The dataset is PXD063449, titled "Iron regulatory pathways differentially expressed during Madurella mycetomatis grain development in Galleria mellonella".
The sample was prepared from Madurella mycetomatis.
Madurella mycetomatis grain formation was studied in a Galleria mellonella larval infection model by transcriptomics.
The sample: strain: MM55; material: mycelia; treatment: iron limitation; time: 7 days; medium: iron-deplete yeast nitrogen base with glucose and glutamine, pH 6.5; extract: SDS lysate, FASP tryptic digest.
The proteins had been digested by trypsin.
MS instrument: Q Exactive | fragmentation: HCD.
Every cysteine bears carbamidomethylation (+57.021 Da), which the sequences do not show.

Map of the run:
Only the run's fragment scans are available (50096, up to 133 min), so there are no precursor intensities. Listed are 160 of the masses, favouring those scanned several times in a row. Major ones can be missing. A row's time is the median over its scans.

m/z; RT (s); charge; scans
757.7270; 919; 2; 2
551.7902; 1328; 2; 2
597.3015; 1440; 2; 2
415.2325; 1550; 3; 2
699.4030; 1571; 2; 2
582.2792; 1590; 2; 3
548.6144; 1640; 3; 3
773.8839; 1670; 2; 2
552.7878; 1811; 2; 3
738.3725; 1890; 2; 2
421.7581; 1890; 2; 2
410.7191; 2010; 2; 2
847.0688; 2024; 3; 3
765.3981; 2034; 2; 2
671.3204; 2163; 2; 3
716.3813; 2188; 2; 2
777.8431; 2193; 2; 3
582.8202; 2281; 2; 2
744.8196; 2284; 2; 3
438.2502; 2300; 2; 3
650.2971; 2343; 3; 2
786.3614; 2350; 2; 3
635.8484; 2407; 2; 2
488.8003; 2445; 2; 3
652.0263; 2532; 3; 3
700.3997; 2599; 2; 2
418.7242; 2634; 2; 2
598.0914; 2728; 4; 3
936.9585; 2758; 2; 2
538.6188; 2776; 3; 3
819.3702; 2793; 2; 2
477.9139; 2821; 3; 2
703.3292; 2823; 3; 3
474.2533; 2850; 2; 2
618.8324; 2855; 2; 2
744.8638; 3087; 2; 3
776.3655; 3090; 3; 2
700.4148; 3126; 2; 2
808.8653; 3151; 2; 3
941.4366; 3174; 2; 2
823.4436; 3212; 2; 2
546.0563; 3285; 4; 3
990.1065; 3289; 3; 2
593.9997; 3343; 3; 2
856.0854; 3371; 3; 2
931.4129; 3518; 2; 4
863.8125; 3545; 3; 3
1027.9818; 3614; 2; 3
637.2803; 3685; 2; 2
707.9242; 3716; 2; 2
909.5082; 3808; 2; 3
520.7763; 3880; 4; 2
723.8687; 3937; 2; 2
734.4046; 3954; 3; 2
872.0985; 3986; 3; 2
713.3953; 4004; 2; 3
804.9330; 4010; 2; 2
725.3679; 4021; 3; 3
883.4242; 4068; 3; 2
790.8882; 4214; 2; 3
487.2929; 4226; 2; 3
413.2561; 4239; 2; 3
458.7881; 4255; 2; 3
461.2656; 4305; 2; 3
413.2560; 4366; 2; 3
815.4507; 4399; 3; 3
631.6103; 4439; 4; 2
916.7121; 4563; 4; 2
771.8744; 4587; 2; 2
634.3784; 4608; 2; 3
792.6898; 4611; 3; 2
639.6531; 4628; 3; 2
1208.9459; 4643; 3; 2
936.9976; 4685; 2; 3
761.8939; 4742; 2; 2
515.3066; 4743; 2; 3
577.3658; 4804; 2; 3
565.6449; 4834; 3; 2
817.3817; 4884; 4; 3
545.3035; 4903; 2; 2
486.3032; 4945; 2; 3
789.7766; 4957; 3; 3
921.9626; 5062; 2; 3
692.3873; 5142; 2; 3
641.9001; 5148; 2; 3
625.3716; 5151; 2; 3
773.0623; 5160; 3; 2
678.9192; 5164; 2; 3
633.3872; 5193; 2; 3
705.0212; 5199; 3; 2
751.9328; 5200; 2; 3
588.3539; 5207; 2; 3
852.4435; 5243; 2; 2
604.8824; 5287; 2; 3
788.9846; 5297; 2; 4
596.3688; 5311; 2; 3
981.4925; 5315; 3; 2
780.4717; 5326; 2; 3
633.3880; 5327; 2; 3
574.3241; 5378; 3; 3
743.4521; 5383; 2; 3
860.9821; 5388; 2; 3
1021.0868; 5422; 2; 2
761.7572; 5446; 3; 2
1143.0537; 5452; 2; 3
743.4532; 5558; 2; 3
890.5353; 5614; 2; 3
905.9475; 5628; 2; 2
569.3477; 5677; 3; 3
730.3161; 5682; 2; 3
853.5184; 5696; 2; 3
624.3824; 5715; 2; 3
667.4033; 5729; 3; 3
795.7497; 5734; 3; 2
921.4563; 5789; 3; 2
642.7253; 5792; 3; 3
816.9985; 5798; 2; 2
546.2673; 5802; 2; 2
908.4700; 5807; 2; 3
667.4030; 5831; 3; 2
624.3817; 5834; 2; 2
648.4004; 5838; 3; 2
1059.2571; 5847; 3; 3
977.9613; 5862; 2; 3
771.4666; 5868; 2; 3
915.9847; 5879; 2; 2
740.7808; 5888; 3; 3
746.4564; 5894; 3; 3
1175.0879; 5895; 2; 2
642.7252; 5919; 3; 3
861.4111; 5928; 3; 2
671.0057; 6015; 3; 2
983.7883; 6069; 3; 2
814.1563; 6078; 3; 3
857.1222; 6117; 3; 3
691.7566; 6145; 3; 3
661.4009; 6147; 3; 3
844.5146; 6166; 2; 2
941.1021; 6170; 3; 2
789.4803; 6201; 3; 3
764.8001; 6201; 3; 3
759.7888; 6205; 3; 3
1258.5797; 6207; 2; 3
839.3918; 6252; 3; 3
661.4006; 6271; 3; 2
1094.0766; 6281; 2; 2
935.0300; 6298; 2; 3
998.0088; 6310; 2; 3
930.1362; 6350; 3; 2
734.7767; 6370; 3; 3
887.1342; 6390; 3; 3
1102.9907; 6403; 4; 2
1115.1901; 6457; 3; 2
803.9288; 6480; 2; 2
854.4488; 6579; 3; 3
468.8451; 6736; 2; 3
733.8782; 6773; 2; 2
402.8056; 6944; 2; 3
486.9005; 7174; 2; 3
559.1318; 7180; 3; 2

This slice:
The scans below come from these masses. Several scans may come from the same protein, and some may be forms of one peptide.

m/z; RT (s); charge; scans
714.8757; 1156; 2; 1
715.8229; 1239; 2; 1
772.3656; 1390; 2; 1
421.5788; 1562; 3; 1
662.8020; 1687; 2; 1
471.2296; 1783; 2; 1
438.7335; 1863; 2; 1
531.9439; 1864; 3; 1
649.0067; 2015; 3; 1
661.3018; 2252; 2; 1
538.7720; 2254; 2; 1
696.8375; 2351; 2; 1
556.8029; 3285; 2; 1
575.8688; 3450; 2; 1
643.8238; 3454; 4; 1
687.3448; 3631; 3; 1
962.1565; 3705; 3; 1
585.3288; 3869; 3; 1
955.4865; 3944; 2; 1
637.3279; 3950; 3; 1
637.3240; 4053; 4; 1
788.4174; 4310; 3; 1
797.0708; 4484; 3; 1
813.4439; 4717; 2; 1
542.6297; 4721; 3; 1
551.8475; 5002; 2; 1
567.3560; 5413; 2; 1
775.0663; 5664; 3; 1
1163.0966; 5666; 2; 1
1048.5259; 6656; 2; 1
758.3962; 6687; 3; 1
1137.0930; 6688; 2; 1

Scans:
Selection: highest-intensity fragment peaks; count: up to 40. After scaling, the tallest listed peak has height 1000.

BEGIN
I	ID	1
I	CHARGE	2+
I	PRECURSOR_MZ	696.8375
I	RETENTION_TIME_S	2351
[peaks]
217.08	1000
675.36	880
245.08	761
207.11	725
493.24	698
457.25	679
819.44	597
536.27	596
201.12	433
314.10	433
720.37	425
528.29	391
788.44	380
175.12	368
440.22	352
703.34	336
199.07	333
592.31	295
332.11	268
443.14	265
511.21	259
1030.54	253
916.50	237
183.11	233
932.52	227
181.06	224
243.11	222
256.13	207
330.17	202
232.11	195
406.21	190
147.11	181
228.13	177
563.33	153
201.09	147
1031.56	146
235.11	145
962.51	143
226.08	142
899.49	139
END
Leading candidate: DESELVQVSCVK
Confidence: 0.99
Peak labels: y1 (147.11); y3 (406.21); y4 (493.24); y5 (592.31); y6 (720.37); y7 (819.44); y8 (932.52); b2 (245.08); b3 (332.11); y6-17 (703.34); b3-18 (314.10); b4-18 (443.14); a2 (217.08); int VQ (228.13); int SEL (330.17)

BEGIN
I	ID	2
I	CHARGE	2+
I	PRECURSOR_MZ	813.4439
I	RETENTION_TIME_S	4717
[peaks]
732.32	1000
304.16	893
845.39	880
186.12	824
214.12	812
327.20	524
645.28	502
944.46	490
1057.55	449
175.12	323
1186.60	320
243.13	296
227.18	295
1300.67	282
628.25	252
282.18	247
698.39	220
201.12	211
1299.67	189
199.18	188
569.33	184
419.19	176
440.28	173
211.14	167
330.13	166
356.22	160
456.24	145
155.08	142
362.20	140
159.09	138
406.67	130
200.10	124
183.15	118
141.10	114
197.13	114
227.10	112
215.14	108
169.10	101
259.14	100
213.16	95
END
Leading candidate: NVILELVLSPEDER
Confidence: 0.99
Peak labels: y1 (175.12); y2 (304.16); y3 (419.19); y5 (645.28); y6 (732.32); y7 (845.39); y8 (944.46); y9 (1057.55); y10 (1186.60); y11 (1299.67); b2 (214.12); b3 (327.20); b4 (440.28); b5 (569.33); y5-17 (628.25); a2 (186.12); int IL-28 (199.18); int LS (201.12); int VI (213.16); int LE-28 (215.14); int PE (227.10); int IL (227.18); int LE (243.13); int ILE (356.22); y11 13C (1300.67)

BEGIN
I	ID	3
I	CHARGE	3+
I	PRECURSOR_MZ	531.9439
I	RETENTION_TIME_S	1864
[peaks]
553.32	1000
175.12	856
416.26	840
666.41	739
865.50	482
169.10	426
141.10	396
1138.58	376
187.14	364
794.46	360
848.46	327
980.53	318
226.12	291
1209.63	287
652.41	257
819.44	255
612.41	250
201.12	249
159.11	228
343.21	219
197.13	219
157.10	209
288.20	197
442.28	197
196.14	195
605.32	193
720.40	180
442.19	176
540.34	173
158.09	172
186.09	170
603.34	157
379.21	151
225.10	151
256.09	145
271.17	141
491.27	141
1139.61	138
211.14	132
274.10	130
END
Leading candidate: GVMPAGTDAQLHGALR
Confidence: 0.99
Peak labels: y1 (175.12); y2 (288.20); y4 (416.26); y5 (553.32); y6 (666.41); y7 (794.46); y8 (865.50); y9 (980.53); y12 (1209.63); y12^2+ (605.32); b2 (157.10); y1-17 (158.09); y2-17 (271.17); int PA-28 (141.10); int PA (169.10); int PAG (226.12); int GTD-18 (256.09); int GTD (274.10); int QLH (379.21); int PAGTD (442.19)

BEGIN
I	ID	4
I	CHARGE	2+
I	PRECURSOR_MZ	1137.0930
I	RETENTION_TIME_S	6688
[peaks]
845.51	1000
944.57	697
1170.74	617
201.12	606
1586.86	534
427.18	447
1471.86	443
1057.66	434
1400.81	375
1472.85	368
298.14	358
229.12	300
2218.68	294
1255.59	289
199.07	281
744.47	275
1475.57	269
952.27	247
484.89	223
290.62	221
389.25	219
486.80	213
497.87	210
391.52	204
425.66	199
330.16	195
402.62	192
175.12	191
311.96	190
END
Leading candidate: DLSELEDADDLLVTLLETLR
Confidence: 0.99
Peak labels: y1 (175.12); y3 (389.25); y6 (744.47); y7 (845.51); y8 (944.57); y9 (1057.66); y10 (1170.74); y12 (1400.81); y14 (1586.86); b2 (229.12); b3-18 (298.14); b4-18 (427.18); a2 (201.12); int LSE (330.16)

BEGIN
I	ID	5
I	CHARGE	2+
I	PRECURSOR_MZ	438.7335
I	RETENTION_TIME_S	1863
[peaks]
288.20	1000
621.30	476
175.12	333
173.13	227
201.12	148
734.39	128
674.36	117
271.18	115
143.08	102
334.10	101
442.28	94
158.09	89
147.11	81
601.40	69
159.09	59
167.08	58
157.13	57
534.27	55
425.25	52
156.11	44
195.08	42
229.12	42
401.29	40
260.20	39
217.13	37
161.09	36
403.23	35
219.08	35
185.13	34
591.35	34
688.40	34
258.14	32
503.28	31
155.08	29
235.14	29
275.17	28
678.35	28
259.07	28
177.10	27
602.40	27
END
Leading candidate: AAISMDIR
Confidence: 0.99
Peak labels: y1 (175.12); y2 (288.20); y3 (403.23); y4 (534.27); y5 (621.30); y6 (734.39); b2 (143.08); y1-17 (158.09); y2-17 (271.18); int AI-28 (157.13); int IS-28 (173.13); int AI (185.13); int IS (201.12); int SM (219.08); int DI (229.12); int SMD (334.10)

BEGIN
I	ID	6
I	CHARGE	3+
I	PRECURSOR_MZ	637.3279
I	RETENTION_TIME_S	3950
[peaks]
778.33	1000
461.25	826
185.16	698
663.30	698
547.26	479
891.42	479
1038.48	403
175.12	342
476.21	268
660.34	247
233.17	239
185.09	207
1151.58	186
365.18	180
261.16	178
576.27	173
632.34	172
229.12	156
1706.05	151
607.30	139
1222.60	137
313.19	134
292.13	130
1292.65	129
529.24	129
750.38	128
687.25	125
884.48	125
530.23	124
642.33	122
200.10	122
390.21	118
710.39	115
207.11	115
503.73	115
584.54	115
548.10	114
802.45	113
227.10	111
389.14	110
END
Leading candidate: LVPSYQALFIDSDAQSR
Confidence: 0.99
Peak labels: y1 (175.12); y3 (390.21); y4 (461.25); y5 (576.27); y6 (663.30); y7 (778.33); y8 (891.42); y9 (1038.48); y10 (1151.58); y11 (1222.60); a2 (185.16); int PS (185.09); int QA (200.10); int ID (229.12); int LF-28 (233.17); int LF (261.16); int YQ (292.13); int QAL (313.19); int PSYQ (476.21)

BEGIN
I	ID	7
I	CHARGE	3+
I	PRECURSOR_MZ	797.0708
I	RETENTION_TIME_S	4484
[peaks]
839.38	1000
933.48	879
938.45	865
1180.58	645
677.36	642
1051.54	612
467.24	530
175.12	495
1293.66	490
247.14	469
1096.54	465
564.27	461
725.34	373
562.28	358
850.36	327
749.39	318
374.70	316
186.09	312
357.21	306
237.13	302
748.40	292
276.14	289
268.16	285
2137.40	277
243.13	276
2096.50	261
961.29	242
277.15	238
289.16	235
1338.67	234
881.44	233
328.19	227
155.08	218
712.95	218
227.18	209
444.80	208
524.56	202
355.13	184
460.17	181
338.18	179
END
Leading candidate: HVTPEIANAYLELVNYCINR
Confidence: 0.99
Peak labels: y1 (175.12); y2 (289.16); y4 (562.28); y5 (725.34); y6 (839.38); y7 (938.45); y8 (1051.54); y9 (1180.58); y10 (1293.66); b2 (237.13); b3 (338.18); b5 (564.27); b6 (677.36); b7 (748.40); b7^2+ (374.70); b9 (933.48); b9^2+ (467.24); b10 (1096.54); b12 (1338.67); int AN (186.09); int EI (243.13); int YL (277.15)

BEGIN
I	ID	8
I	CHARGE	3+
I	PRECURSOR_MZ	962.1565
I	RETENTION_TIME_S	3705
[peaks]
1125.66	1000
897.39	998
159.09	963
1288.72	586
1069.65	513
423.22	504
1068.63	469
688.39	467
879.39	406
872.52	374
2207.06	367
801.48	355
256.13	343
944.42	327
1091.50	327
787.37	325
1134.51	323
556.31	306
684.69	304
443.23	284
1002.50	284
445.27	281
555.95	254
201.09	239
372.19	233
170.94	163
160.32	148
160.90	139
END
Leading candidate: SGLPPLDDSGSQPASWYGPVALKDQAVK at M+1
Confidence: 0.90
Peak labels: y4 (445.27); y6 (688.39); y7 (801.48); y8 (872.52); y10 (1068.63); y11 (1125.66); y12 (1288.72); int PAS (256.13); immonium W (159.09)

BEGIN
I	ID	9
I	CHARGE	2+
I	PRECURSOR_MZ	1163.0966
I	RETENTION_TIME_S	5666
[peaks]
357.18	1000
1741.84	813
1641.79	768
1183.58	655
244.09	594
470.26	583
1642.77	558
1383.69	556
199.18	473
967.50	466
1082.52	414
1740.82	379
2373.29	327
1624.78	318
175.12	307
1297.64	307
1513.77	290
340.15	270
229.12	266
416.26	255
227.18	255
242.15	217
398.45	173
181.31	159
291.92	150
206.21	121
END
Leading candidate: ILQDIVEESLTDEQFFGLAR at M+2
Confidence: 0.99
Peak labels: y1 (175.12); y4 (416.26); y8 (967.50); y9 (1082.52); y10 (1183.58); y12 (1383.69); y14 (1641.79); y15 (1740.82); b2 (227.18); b4 (470.26); y14-17 (1624.78); a2 (199.18); int DI (229.12); int LQ (242.15); int QD (244.09); int LQD (357.18)

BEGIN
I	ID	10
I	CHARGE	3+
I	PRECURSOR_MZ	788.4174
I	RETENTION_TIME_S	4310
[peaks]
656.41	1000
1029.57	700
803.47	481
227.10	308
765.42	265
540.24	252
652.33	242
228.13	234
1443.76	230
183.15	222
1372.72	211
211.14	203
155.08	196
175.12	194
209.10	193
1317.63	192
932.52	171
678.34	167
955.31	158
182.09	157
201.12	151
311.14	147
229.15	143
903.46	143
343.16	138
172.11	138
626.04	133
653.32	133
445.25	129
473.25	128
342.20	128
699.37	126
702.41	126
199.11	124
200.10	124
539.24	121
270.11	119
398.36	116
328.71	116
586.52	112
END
Leading candidate: QAELDLLHAQTNPEFPLSLAR
Confidence: 0.90
Peak labels: y1 (175.12); y6 (656.41); y6^2+ (328.71); y7 (803.47); y8 (932.52); y9 (1029.57); y12 (1372.72); y13 (1443.76); b2 (200.10); y12-17^2+ (678.34); b2-18 (182.09); b3-18 (311.14); b5-18 (539.24); b6-18 (652.33); b6-17 (653.32); b7-18 (765.42); b8-17 (903.46); b12-17 (1317.63); a2 (172.11); int PL-28 (183.15); int PE-28 (199.11); int LS (201.12); int HA (209.10); int PL (211.14); int PE (227.10); int LDL (342.20); int FPLS (445.25)

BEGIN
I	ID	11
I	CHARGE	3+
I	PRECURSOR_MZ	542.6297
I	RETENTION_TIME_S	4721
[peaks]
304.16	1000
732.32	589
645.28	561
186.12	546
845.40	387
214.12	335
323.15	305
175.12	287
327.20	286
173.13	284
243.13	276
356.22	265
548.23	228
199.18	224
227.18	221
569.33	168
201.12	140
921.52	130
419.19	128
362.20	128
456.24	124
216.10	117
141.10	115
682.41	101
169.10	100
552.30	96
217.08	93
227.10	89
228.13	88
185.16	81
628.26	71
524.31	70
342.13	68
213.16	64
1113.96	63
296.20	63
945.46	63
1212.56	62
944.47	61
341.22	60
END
Same neutral mass as scan 2, in a different charge state and at about the same time. Shared peaks include scan 2's b5, y1, y2, y3, y5, y6, y7 and y8.
Leading candidate: NVILELVLSPEDER
Confidence: 0.99
Peak labels: y1 (175.12); y2 (304.16); y3 (419.19); y4 (548.23); y5 (645.28); y5^2+ (323.15); y6 (732.32); y7 (845.40); y8 (944.47); b2 (214.12); b3 (327.20); b5 (569.33); b6 (682.41); y5-17 (628.26); b5-17 (552.30); a2 (186.12); int LS-28 (173.13); int VI-28 (185.16); int IL-28 (199.18); int LS (201.12); int VI (213.16); int PE (227.10); int IL (227.18); int LE (243.13); int PED (342.13); int ILE (356.22)

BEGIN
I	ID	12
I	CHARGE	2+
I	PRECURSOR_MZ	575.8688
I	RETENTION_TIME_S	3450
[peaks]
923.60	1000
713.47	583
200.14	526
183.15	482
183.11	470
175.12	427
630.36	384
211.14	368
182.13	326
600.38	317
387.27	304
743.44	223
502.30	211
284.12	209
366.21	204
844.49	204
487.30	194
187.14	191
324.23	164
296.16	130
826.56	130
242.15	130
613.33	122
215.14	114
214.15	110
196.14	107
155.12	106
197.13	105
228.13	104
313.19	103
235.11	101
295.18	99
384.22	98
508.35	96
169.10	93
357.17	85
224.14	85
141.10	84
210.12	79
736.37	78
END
Leading candidate: QVPIILAIQR
Confidence: 0.99
Peak labels: y1 (175.12); y4 (487.30); y5 (600.38); y6 (713.47); y7 (826.56); y8 (923.60); b2 (228.13); b2-18 (210.12); a2 (200.14); int PII (324.23); int PIILA (508.35)
Likely also present: QLAAPADSETLQDLVR [z=3] - b2 (242.15); b3 (313.19); b4 (384.22); y3 (387.27); y4 (502.30); y5 (630.36); y6 (743.44); y7 (844.49)

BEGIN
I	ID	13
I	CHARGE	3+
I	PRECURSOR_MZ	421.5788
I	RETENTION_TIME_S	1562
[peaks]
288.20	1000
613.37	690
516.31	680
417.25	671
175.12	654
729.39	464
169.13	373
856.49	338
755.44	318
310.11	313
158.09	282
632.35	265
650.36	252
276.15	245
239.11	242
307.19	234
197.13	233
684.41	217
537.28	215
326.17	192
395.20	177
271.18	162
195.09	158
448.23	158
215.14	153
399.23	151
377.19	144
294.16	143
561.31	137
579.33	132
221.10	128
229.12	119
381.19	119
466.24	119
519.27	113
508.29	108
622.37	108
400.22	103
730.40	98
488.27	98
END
Leading candidate: IGVHTAAPVEIR
Confidence: 0.99
Peak labels: y1 (175.12); y2 (288.20); y3 (417.25); y4 (516.31); y5 (613.37); y5^2+ (307.19); y6 (684.41); y7 (755.44); y8 (856.49); b5 (508.29); b6 (579.33); b7 (650.36); y1-17 (158.09); y2-17 (271.18); y3-18 (399.23); y3-17 (400.22); b6-18 (561.31); b7-18 (632.35); a7 (622.37); int PV-28 (169.13); int PV (197.13); int HT-18 (221.10); int VE (229.12); int HT (239.11); int GVH (294.16); int PVE (326.17); int HTAA (381.19); int GVHT (395.20)

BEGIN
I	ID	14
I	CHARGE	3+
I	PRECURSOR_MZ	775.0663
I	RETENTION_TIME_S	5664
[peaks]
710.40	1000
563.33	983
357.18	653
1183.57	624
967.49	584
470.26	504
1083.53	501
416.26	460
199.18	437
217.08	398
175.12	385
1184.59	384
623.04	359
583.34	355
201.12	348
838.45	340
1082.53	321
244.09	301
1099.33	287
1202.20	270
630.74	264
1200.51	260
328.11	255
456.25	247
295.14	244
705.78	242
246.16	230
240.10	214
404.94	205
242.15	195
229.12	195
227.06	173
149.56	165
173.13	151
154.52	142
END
Leading candidate: ILQDIVEESLTDEQFFGLAR
Confidence: 0.99
Peak labels: y1 (175.12); y2 (246.16); y4 (416.26); y5 (563.33); y6 (710.40); y7 (838.45); y8 (967.49); y9 (1082.53); y10 (1183.57); b4 (470.26); b5 (583.34); a2 (199.18); int SL-28 (173.13); int SL (201.12); int ES (217.08); int DI (229.12); int LQ (242.15); int QD (244.09); int FF (295.14); int LQD (357.18)

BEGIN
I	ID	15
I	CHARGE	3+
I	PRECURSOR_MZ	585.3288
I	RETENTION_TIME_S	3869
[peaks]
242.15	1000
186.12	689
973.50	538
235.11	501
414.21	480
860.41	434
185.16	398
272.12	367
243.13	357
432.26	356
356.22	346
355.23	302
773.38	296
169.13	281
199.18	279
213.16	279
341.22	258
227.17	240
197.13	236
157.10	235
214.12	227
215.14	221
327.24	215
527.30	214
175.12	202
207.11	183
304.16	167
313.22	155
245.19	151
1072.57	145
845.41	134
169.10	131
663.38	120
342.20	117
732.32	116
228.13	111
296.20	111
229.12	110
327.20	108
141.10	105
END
Against scan 2, the neutral mass is about 128.09 Da heavier. The peaks in common include scan 2's b2 and b3. Shifted by that mass: scan 2's y2 to 432.26 (y3 here), y5 to 773.38 (y6 here), y6 to 860.41 (y7 here), y7 to 973.50 (y8 here), y8 to 1072.57 (y9 here).
Leading candidate: NVILELVLSPEDERK
Confidence: 0.99
Peak labels: y3 (432.26); y6 (773.38); y7 (860.41); y8 (973.50); y9 (1072.57); b2 (214.12); b3 (327.20); a2 (186.12); int ELV (342.20); int ILE (356.22)

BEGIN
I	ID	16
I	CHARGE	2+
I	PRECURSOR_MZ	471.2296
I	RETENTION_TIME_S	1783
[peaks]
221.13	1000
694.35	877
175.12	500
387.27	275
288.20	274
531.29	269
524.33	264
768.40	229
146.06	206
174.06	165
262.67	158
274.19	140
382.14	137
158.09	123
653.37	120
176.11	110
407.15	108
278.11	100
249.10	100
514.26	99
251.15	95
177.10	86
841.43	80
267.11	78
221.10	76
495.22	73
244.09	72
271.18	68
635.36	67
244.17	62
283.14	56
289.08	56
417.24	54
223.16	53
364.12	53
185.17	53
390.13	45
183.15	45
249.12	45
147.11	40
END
Leading candidate: (ac)-MDEHLVR
Confidence: 0.99
Peak labels: y1 (175.12); y2 (274.19); y3 (387.27); y4 (524.33); y4^2+ (262.67); y5 (653.37); y6 (768.40); b1 (174.06); b2 (289.08); y1-17 (158.09); y5-18 (635.36); a1 (146.06); a3 (390.13); int DEH-18 (364.12); int DEH (382.14); int DEHL (495.22)

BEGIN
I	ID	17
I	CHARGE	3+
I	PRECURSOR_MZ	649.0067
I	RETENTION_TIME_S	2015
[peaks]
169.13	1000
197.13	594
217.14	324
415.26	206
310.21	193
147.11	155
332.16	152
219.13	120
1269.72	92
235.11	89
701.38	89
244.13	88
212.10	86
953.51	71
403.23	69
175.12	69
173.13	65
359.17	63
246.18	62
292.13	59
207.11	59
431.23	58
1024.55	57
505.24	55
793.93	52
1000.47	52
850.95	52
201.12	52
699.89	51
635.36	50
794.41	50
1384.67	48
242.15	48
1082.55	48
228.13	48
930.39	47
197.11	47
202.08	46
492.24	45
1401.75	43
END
Leading candidate: LMNSTEGEILRPSAEAVK
Confidence: 0.90
Peak labels: y1 (147.11); y2 (246.18); y7 (701.38); y12 (1269.72); y12^2+ (635.36); y13^2+ (699.89); y15^2+ (793.93); y16^2+ (850.95); b3 (359.17); a2 (217.14)

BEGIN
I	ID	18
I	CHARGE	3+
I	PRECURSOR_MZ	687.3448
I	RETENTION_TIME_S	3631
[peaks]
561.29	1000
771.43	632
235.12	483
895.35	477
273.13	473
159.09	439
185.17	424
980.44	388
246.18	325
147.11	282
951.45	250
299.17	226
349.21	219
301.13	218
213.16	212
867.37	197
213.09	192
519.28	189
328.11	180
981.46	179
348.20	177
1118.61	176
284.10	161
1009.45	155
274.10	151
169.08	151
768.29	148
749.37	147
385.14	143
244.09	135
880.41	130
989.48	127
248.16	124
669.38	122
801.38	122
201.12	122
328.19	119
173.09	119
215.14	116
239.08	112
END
Leading candidate: NWGPDDSGIPHIPIPDTTK
Confidence: 0.90
Peak labels: y1 (147.11); y2 (248.16); y3 (349.21); y5 (561.29); y7 (771.43); y10 (1118.61); b2 (301.13); b2-17 (284.10); a2 (273.13); int PDD (328.11); int IPH (348.20); int GPDD (385.14); immonium W (159.09)

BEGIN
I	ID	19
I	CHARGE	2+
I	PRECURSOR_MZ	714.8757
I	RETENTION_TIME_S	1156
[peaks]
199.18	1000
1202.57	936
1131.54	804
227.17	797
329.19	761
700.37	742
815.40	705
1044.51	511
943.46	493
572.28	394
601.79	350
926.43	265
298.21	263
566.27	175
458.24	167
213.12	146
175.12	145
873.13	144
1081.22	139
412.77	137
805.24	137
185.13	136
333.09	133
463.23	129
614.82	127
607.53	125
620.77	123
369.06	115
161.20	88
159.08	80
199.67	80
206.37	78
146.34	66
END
Leading candidate: LLASTQDKNEGPR
Confidence: 0.99
Peak labels: y1 (175.12); y3 (329.19); y4 (458.24); y5 (572.28); y6 (700.37); y7 (815.40); y8 (943.46); y9 (1044.51); y10 (1131.54); y10^2+ (566.27); y11 (1202.57); y11^2+ (601.79); b2 (227.17); b3 (298.21); y8-17 (926.43); y8-18^2+ (463.23); a2 (199.18); int AS (159.08); int LA (185.13)

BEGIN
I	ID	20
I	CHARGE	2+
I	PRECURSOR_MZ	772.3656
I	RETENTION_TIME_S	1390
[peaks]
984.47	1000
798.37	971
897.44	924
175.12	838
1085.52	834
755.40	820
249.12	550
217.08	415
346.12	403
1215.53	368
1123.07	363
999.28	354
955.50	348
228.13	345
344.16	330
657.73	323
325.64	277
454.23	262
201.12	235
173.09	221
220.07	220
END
Leading candidate: LSEETSVSSNYTAR
Confidence: 0.90
Peak labels: y1 (175.12); y7 (798.37); y8 (897.44); y9 (984.47); y10 (1085.52); b2 (201.12); int TA (173.09); int SE (217.08); int SEE (346.12)

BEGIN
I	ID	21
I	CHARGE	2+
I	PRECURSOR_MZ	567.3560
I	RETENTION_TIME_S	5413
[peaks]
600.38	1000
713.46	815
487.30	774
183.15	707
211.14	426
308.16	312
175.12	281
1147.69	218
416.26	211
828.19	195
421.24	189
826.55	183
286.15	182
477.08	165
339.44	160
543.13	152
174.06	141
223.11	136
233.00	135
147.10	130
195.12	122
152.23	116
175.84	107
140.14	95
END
Against scan 12, this peptide measures about 17.03 Da lighter. Recurring here: scan 12's y1, y4, y5, y6 and y7.
Leading candidate: (pyro)-QVPIILAIQR
Confidence: 0.99
Peak labels: y1 (175.12); y3 (416.26); y4 (487.30); y5 (600.38); y6 (713.46); y7 (826.55); b3 (308.16); b4 (421.24); y2-17 (286.15); int PI-28 (183.15); int PI (211.14)

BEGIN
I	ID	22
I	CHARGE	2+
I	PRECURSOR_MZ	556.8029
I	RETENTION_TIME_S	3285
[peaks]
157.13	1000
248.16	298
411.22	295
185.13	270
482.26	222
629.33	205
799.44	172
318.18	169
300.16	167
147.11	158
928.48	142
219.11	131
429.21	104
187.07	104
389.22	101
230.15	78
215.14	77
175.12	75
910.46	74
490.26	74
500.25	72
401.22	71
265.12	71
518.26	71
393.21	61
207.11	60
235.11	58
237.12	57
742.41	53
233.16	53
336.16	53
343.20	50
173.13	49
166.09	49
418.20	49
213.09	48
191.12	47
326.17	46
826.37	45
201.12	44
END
Leading candidate: ALEGLFAYTK
Confidence: 0.99
Peak labels: y1 (147.11); y2 (248.16); y3 (411.22); y4 (482.26); y5 (629.33); y6 (742.41); y7 (799.44); y8 (928.48); b2 (185.13); y2-18 (230.15); y3-18 (393.21); y8-18 (910.46); a2 (157.13); int EG (187.07); int FA-28 (191.12); int AY-28 (207.11); int FA (219.11); int AY (235.11); int YT-28 (237.12); int YT (265.12); int LEG (300.16); int GLF (318.18); int AYT (336.16); int GLFA (389.22)

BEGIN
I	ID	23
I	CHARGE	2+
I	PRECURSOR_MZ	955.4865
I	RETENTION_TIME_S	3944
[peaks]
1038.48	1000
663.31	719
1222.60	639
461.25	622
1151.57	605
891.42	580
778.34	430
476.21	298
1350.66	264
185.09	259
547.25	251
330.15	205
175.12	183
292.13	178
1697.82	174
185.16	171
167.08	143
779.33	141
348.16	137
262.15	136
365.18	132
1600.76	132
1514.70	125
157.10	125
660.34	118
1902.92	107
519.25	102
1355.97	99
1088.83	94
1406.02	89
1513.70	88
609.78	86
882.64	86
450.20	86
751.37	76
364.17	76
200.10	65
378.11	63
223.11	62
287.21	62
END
Same neutral mass as scan 6, at another charge and at about the same time. Recurring here: scan 6's y1, y4, y6, y7, y8, y9, y10 and y11.
Leading candidate: LVPSYQALFIDSDAQSR
Confidence: 0.99
Peak labels: y1 (175.12); y2 (262.15); y4 (461.25); y6 (663.31); y7 (778.34); y8 (891.42); y9 (1038.48); y10 (1151.57); y11 (1222.60); y12 (1350.66); y14 (1600.76); y15 (1697.82); a2 (185.16); int PS-28 (157.10); int PS-18 (167.08); int PS (185.09); int QA (200.10); int YQ (292.13); int PSY-18 (330.15); int PSY (348.16); int SYQA (450.20); int PSYQ (476.21); int PSYQA (547.25)

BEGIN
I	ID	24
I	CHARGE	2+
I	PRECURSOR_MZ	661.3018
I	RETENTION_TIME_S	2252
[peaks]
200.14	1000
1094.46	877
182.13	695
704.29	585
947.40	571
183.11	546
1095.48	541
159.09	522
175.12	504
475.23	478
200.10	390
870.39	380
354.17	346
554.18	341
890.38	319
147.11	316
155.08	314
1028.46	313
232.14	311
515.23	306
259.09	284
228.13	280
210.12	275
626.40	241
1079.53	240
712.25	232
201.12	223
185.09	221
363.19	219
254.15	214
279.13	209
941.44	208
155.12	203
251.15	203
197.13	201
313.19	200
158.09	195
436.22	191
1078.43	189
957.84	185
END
Leading candidate: QVFGWNDNEGR
Confidence: 0.99
Peak labels: y1 (175.12); y2 (232.14); y4 (475.23); y6 (704.29); y7 (890.38); y8 (947.40); y9 (1094.46); b2 (228.13); y1-17 (158.09); b2-18 (210.12); a2 (200.14); immonium W (159.09)

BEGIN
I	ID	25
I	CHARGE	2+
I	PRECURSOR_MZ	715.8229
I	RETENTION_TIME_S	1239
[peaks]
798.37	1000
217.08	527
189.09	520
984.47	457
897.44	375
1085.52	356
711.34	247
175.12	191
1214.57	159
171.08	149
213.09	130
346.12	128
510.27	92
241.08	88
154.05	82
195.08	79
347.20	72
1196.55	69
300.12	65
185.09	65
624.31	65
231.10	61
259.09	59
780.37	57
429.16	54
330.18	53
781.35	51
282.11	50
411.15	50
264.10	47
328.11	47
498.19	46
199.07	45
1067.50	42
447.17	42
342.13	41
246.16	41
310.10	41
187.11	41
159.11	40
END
Against scan 20, the neutral mass is about 113.09 Da lighter. Shared peaks include that scan's y1, y7, y8, y9 and y10.
Leading candidate: SEETSVSSNYTAR
Confidence: 0.99
Peak labels: y1 (175.12); y2 (246.16); y3 (347.20); y4 (510.27); y5 (624.31); y6 (711.34); y7 (798.37); y8 (897.44); y9 (984.47); y10 (1085.52); y11 (1214.57); b2 (217.08); b3 (346.12); b4 (447.17); y3-17 (330.18); y7-18 (780.37); y7-17 (781.35); y11-18 (1196.55); b2-18 (199.07); b3-18 (328.11); b4-18 (429.16); a2 (189.09); int SV-28 (159.11); int SV (187.11); int ET-18 (213.09); int ET (231.10); int EE-18 (241.08); int EE (259.09)

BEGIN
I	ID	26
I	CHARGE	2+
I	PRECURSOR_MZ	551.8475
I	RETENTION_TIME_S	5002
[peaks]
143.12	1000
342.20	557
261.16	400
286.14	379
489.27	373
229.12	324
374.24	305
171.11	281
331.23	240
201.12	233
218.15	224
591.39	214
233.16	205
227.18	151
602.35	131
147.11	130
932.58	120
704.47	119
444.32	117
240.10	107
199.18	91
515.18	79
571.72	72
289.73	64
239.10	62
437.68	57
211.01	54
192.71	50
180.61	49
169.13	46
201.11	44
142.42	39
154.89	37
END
Leading candidate: AVDLLFLIAK
Confidence: 0.99
Peak labels: y1 (147.11); y2 (218.15); y3 (331.23); y4 (444.32); y5 (591.39); y6 (704.47); y8 (932.58); b2 (171.11); b3 (286.14); y2-17 (201.12); a2 (143.12); int LL-28 (199.18); int LL (227.18); int DL (229.12); int LF-28 (233.16); int LF (261.16); int DLL (342.20); int LLF (374.24)

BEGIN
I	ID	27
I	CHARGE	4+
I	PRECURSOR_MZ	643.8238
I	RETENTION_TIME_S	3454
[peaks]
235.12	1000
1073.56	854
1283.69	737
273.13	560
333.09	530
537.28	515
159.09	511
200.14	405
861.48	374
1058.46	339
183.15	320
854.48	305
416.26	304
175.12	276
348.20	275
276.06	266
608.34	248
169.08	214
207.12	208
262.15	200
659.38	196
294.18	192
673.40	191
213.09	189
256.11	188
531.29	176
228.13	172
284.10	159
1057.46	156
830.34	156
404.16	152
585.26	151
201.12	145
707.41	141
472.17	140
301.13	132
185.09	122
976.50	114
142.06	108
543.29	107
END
Compared with scan 18, the neutral mass is about 512.25 Da heavier. Shared peaks include scan 18's b2. Shifted by that mass: scan 18's y1 to 659.38 (y5 here), y5 to 1073.56 (y9 here), y7 to 1283.69 (y11 here).
Leading candidate: NWGPDDSGIPHIPIPDTTKDQLR
Confidence: 0.90
Peak labels: y1 (175.12); y3 (416.26); y4 (531.29); y5 (659.38); y7 (861.48); y8 (976.50); y9 (1073.56); y9^2+ (537.28); y11 (1283.69); b2 (301.13); b2-17 (284.10); a2 (273.13); int PD-28 (185.09); int PH-28 (207.12); int PD (213.09); int PH (235.12); int IPH (348.20); int PDDSG (472.17); int PDDSGI (585.26); immonium W (159.09)

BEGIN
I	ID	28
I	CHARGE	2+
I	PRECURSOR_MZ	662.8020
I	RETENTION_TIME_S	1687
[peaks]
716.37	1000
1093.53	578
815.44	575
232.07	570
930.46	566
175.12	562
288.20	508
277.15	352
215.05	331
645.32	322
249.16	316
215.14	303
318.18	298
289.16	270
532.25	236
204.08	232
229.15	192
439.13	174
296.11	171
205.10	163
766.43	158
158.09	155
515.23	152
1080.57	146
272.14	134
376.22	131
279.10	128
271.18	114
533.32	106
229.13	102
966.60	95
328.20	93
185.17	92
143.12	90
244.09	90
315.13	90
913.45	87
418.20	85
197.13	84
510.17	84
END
Leading candidate: ACYDVALNENR
Confidence: 0.99
Peak labels: y1 (175.12); y2 (289.16); y3 (418.20); y4 (532.25); y6 (716.37); y7 (815.44); y8 (930.46); y9 (1093.53); b2 (232.07); b4 (510.17); y1-17 (158.09); y2-17 (272.14); y4-17 (515.23); a2 (204.08); int NE (244.09); int YD (279.10); int CYD (439.13)

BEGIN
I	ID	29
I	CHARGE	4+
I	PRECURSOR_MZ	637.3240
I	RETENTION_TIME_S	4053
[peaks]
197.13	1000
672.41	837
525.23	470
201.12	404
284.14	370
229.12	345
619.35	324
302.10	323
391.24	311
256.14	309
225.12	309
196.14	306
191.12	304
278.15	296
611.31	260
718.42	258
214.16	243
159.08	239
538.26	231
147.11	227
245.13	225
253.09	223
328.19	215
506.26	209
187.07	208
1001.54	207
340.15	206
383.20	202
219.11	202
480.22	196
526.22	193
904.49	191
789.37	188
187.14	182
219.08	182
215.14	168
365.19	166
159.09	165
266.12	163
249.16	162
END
Leading candidate: QLDADITAHGAVHDTPWVLDLMK
Confidence: 0.90
Peak labels: y1 (147.11); y2 (278.15); y3 (391.24); y4 (506.26); y5 (619.35); y6 (718.42); y7 (904.49); y8 (1001.54); b2-17 (225.12); b3-17 (340.15); b5-18 (525.23); b11-18^2+ (538.26); a2 (214.16); int AHG (266.12); int DAD (302.10); int VLD (328.19); int HGAV (365.19); int PWVLD (611.31); immonium W (159.09)

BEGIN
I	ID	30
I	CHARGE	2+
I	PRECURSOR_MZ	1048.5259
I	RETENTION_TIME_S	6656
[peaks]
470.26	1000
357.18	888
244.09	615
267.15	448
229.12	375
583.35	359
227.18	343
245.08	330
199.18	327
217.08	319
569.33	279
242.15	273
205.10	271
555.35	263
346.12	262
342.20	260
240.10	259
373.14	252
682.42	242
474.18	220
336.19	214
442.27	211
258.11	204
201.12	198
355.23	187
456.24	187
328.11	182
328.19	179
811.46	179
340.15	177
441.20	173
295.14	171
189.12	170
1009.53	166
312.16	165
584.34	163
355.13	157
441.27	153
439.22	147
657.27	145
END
Relative to scan 14, the neutral mass is about 227.14 Da lighter. Recurring here: that scan's b4 and b5. Shifted by that mass: that scan's y4 to 189.12 (y2 here), y5 to 336.19 (y3 here).
Leading candidate: ILQDIVEESLTDEQFFGL
Confidence: 0.90
Peak labels: y2 (189.12); y3 (336.19); b2 (227.18); b3 (355.23); b4 (470.26); b5 (583.35); b6 (682.42); b7 (811.46); b9-18 (1009.53); a2 (199.18); a4 (442.27); a5 (555.35); int EES-18 (328.11); int DIV (328.19); int IVE (342.20); int EES (346.12); int DEQ-18 (355.13); int LQD (357.18); int DEQ (373.14); int QDIV (456.24); int TDEQ (474.18)

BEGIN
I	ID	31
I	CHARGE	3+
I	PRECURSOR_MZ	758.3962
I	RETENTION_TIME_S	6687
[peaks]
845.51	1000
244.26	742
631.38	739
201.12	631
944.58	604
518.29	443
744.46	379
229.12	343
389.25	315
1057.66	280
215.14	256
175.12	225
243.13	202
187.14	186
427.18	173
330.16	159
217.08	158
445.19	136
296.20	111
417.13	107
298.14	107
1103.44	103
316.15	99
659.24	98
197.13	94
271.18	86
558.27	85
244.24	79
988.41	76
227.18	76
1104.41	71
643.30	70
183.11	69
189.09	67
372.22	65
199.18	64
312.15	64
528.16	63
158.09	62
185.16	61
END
Same neutral mass as scan 4, in a different charge state and at about the same time. Shared peaks include that scan's b2, y1, y3, y6, y7, y8 and y9.
Leading candidate: DLSELEDADDLLVTLLETLR
Confidence: 0.99
Peak labels: y1 (175.12); y3 (389.25); y4 (518.29); y5 (631.38); y6 (744.46); y7 (845.51); y8 (944.58); y9 (1057.66); b2 (229.12); b3 (316.15); b4 (445.19); b5 (558.27); b9 (988.41); b10 (1103.44); y1-17 (158.09); y2-17 (271.18); y3-17 (372.22); b3-18 (298.14); b4-18 (427.18); a2 (201.12); int TL-28 (187.14); int SE-28 (189.09); int TL-18 (197.13); int LL-28 (199.18); int TL (215.14); int SE (217.08); int LL (227.18); int EL (243.13); int LSE-18 (312.15); int LSE (330.16); int DADD (417.13)

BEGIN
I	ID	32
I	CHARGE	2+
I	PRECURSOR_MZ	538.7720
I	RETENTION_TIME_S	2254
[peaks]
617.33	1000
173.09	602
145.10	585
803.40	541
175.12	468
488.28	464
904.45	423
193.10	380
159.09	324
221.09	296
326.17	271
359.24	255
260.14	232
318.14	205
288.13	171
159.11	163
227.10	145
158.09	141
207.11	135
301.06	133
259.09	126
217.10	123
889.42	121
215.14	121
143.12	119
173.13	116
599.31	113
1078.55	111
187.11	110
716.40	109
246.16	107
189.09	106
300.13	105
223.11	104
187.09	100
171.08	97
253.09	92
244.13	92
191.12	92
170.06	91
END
Leading candidate: TATWEELAR
Confidence: 0.99
Peak labels: y1 (175.12); y2 (246.16); y3 (359.24); y4 (488.28); y5 (617.33); y6 (803.40); y7 (904.45); b2 (173.09); y1-17 (158.09); y5-18 (599.31); a2 (145.10); int EE (259.09); int TW-28 (260.14); int TW (288.13); immonium W (159.09)

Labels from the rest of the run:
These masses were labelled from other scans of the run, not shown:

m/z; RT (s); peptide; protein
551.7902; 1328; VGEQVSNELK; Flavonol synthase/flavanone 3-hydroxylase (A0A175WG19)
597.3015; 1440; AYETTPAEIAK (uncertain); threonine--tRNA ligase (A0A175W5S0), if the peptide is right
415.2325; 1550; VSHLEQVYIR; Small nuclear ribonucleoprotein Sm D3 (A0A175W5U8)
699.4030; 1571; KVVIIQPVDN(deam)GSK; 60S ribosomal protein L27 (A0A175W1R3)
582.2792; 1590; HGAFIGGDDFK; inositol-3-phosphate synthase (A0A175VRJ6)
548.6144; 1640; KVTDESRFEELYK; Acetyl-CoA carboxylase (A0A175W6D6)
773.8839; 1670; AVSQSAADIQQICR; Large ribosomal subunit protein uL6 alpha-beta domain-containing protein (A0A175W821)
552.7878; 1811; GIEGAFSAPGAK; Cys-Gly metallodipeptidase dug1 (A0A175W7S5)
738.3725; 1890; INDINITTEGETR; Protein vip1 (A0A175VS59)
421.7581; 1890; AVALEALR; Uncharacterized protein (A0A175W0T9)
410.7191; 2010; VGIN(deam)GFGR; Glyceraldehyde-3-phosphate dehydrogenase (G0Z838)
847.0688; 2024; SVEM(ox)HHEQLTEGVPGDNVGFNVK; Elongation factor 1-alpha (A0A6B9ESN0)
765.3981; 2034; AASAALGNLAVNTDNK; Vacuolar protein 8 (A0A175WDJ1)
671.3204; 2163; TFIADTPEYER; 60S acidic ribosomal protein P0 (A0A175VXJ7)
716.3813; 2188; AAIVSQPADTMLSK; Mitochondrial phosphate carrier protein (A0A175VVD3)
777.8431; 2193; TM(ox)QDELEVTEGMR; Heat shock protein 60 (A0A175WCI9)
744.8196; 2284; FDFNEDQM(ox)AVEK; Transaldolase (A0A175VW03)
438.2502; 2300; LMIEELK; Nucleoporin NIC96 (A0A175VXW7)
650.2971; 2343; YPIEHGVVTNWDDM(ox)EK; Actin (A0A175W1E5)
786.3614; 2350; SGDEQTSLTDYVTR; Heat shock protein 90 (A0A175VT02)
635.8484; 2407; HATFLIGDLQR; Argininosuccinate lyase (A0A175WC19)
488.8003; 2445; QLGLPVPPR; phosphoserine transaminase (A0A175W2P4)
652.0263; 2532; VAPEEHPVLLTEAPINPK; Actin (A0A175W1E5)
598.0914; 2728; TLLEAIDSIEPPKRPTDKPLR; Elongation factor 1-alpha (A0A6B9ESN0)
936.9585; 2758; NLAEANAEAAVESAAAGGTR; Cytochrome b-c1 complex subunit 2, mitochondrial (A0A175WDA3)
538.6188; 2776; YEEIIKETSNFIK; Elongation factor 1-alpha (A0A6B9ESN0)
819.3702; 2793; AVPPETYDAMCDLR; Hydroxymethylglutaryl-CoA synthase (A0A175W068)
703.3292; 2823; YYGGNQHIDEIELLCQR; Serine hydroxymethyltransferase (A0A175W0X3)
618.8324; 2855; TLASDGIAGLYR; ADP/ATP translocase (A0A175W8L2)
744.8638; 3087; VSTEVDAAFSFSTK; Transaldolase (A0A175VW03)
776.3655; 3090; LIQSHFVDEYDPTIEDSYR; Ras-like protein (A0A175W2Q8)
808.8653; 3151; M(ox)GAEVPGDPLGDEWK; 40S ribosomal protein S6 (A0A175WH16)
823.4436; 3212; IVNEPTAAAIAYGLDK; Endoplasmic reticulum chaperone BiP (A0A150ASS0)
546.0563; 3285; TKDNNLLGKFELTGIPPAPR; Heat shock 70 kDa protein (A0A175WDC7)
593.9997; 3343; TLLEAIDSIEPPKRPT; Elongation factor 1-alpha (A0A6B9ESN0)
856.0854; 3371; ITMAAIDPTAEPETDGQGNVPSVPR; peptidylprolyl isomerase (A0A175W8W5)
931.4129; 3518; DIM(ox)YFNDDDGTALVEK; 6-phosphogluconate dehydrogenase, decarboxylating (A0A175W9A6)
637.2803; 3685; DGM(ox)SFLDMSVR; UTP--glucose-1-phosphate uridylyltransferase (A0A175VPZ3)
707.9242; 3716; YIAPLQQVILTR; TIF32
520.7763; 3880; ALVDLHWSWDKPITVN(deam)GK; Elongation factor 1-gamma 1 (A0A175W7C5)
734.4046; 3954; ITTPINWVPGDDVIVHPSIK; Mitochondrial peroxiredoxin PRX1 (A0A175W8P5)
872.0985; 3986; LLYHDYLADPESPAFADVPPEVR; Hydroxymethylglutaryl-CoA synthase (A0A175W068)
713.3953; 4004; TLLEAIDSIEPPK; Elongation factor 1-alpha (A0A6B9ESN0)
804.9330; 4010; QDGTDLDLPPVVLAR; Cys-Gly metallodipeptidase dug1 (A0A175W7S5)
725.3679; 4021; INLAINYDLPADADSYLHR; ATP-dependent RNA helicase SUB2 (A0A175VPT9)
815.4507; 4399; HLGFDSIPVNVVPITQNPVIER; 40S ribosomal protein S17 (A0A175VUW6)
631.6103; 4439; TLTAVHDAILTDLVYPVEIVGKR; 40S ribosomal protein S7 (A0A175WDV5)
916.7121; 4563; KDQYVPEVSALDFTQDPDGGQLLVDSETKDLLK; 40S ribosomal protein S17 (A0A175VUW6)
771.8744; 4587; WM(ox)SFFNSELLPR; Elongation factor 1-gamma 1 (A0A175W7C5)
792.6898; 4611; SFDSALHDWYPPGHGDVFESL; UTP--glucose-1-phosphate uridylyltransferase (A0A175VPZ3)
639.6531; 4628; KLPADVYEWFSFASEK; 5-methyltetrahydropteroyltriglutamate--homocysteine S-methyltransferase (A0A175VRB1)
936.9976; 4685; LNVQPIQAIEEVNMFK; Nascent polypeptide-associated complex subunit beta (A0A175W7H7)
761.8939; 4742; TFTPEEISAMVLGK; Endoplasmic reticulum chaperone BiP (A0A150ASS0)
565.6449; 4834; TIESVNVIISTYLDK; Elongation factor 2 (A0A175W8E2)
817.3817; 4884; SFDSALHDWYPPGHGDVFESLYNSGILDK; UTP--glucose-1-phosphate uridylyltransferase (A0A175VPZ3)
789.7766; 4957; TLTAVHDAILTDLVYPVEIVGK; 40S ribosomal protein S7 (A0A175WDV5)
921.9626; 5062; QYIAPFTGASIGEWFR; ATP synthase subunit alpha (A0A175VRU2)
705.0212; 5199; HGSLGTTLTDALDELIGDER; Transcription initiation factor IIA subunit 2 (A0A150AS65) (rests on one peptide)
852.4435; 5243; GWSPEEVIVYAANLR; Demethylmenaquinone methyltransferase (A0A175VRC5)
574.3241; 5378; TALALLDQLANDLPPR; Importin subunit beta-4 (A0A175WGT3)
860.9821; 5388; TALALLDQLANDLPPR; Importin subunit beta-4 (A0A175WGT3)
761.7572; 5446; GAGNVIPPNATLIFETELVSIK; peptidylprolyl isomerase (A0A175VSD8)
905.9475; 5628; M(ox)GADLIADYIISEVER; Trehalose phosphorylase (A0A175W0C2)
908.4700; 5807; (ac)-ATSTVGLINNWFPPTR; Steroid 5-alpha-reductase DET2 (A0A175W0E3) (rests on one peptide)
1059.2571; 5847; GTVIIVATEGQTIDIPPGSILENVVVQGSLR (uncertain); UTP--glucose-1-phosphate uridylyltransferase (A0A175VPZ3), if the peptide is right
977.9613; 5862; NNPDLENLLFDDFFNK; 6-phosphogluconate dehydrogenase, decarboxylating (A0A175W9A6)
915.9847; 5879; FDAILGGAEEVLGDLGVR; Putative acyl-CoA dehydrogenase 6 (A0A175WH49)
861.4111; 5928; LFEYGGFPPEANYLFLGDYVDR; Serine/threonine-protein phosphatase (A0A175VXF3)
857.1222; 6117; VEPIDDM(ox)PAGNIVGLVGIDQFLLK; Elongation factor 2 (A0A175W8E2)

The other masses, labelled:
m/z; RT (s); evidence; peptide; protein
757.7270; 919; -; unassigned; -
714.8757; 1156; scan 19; LLASTQDKNEGPR; Importin subunit beta-5 (A0A175WBV6)
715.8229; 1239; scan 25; SEETSVSSNYTAR; Importin subunit beta-5 (A0A175WBV6)
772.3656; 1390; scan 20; LSEETSVSSNYTAR; Importin subunit beta-5 (A0A175WBV6)
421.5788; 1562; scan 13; IGVHTAAPVEIR; Importin subunit beta-5 (A0A175WBV6)
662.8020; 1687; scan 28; ACYDVALNENR; Importin subunit beta-5 (A0A175WBV6)
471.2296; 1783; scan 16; (ac)-MDEHLVR; Importin subunit beta-5 (A0A175WBV6)
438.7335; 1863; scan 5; AAISMDIR; Importin subunit beta-5 (A0A175WBV6)
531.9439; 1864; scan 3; GVMPAGTDAQLHGALR; Importin subunit beta-5 (A0A175WBV6)
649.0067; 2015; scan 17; LMNSTEGEILRPSAEAVK; Importin subunit beta-5 (A0A175WBV6)
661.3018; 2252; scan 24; QVFGWNDNEGR; Importin subunit beta-5 (A0A175WBV6)
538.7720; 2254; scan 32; TATWEELAR; Importin subunit beta-5 (A0A175WBV6)
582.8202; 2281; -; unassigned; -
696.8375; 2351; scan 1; DESELVQVSCVK; Importin subunit beta-5 (A0A175WBV6)
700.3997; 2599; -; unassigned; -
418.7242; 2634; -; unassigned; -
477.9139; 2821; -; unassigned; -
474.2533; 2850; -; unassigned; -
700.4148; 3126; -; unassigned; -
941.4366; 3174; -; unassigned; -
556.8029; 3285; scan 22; ALEGLFAYTK; Importin subunit beta-5 (A0A175WBV6)
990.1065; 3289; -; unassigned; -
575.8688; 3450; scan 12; QVPIILAIQR; Importin subunit beta-5 (A0A175WBV6)
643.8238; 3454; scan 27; NWGPDDSGIPHIPIPDTTKDQLR; Importin subunit beta-5 (A0A175WBV6)
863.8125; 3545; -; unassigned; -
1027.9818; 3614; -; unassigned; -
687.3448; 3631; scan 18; NWGPDDSGIPHIPIPDTTK; Importin subunit beta-5 (A0A175WBV6)
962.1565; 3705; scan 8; SGLPPLDDSGSQPASWYGPVALKDQAVK at M+1; Importin subunit beta-5 (A0A175WBV6)
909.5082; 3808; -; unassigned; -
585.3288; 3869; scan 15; NVILELVLSPEDERK; Importin subunit beta-5 (A0A175WBV6)
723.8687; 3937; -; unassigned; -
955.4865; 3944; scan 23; LVPSYQALFIDSDAQSR; Importin subunit beta-5 (A0A175WBV6)
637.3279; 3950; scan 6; LVPSYQALFIDSDAQSR; Importin subunit beta-5 (A0A175WBV6)
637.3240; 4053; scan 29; QLDADITAHGAVHDTPWVLDLMK; Importin subunit beta-5 (A0A175WBV6)
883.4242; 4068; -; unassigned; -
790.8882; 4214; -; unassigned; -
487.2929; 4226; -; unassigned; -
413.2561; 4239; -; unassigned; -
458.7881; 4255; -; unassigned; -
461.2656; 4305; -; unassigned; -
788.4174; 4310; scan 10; QAELDLLHAQTNPEFPLSLAR; Importin subunit beta-5 (A0A175WBV6)
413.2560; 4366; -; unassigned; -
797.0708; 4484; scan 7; HVTPEIANAYLELVNYCINR; Importin subunit beta-5 (A0A175WBV6)
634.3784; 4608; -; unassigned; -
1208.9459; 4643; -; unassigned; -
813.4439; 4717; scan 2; NVILELVLSPEDER; Importin subunit beta-5 (A0A175WBV6)
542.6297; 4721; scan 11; NVILELVLSPEDER; Importin subunit beta-5 (A0A175WBV6)
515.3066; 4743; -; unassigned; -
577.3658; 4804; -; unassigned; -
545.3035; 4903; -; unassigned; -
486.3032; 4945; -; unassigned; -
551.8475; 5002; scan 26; AVDLLFLIAK; Importin subunit beta-5 (A0A175WBV6)
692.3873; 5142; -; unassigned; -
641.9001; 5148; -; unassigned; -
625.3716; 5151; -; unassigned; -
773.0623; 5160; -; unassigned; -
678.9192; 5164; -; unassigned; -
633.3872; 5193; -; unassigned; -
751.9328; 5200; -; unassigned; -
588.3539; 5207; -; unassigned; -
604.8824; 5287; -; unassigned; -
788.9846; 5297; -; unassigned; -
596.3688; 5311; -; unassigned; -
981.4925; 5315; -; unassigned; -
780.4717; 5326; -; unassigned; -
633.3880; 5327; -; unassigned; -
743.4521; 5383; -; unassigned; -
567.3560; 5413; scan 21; (pyro)-QVPIILAIQR; Importin subunit beta-5 (A0A175WBV6)
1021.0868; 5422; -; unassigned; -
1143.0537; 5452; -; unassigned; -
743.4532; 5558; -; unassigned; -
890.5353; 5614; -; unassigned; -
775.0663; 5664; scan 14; ILQDIVEESLTDEQFFGLAR; Importin subunit beta-5 (A0A175WBV6)
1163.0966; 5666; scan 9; ILQDIVEESLTDEQFFGLAR at M+2; Importin subunit beta-5 (A0A175WBV6)
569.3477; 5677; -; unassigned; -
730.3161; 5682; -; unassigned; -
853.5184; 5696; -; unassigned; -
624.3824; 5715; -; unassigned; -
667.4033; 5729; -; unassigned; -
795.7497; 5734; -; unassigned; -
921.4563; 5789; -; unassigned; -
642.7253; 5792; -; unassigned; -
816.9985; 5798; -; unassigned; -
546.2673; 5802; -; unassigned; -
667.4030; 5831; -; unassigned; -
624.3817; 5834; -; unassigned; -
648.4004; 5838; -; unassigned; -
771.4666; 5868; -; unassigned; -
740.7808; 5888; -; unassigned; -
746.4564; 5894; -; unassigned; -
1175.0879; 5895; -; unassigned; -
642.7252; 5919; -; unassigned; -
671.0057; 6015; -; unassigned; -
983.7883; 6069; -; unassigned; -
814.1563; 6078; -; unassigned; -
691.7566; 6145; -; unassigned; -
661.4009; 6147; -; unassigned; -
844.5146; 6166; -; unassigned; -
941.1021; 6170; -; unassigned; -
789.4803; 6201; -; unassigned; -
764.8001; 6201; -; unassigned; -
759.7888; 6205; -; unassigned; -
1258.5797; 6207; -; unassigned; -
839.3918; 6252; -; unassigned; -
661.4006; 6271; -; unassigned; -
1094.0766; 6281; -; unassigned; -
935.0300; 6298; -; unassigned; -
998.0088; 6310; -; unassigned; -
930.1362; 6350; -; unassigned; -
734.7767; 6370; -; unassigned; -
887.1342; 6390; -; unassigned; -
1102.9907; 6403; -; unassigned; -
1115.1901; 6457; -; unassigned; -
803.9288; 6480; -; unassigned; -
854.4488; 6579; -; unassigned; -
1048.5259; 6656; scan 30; ILQDIVEESLTDEQFFGL; Importin subunit beta-5 (A0A175WBV6)
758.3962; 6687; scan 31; DLSELEDADDLLVTLLETLR; Importin subunit beta-5 (A0A175WBV6)
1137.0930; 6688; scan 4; DLSELEDADDLLVTLLETLR; Importin subunit beta-5 (A0A175WBV6)
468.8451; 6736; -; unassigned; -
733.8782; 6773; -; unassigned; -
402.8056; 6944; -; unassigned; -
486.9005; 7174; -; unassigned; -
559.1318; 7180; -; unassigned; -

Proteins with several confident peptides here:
- Scans 1, 2, 3, 4, 5, 6, 7, 8, 9, 10, 11, 12, 13, 14, 15, 16, 17, 18, 19, 20, 21, 22, 23, 24, 25, 26, 27, 28, 29, 30, 31 and 32: 27 peptides of Importin subunit beta-5 (MMYC01_201569, A0A175WBV6). These scans cover residues 1-20, 22-54, 68-105, 135-170, 175-185, 236-263, 285-310, 344-366, 390-403, 421-430, 463-482, 520-531, 546-555, 561-588, 597-606, 699-716 and 725-735 of its 1026 residues.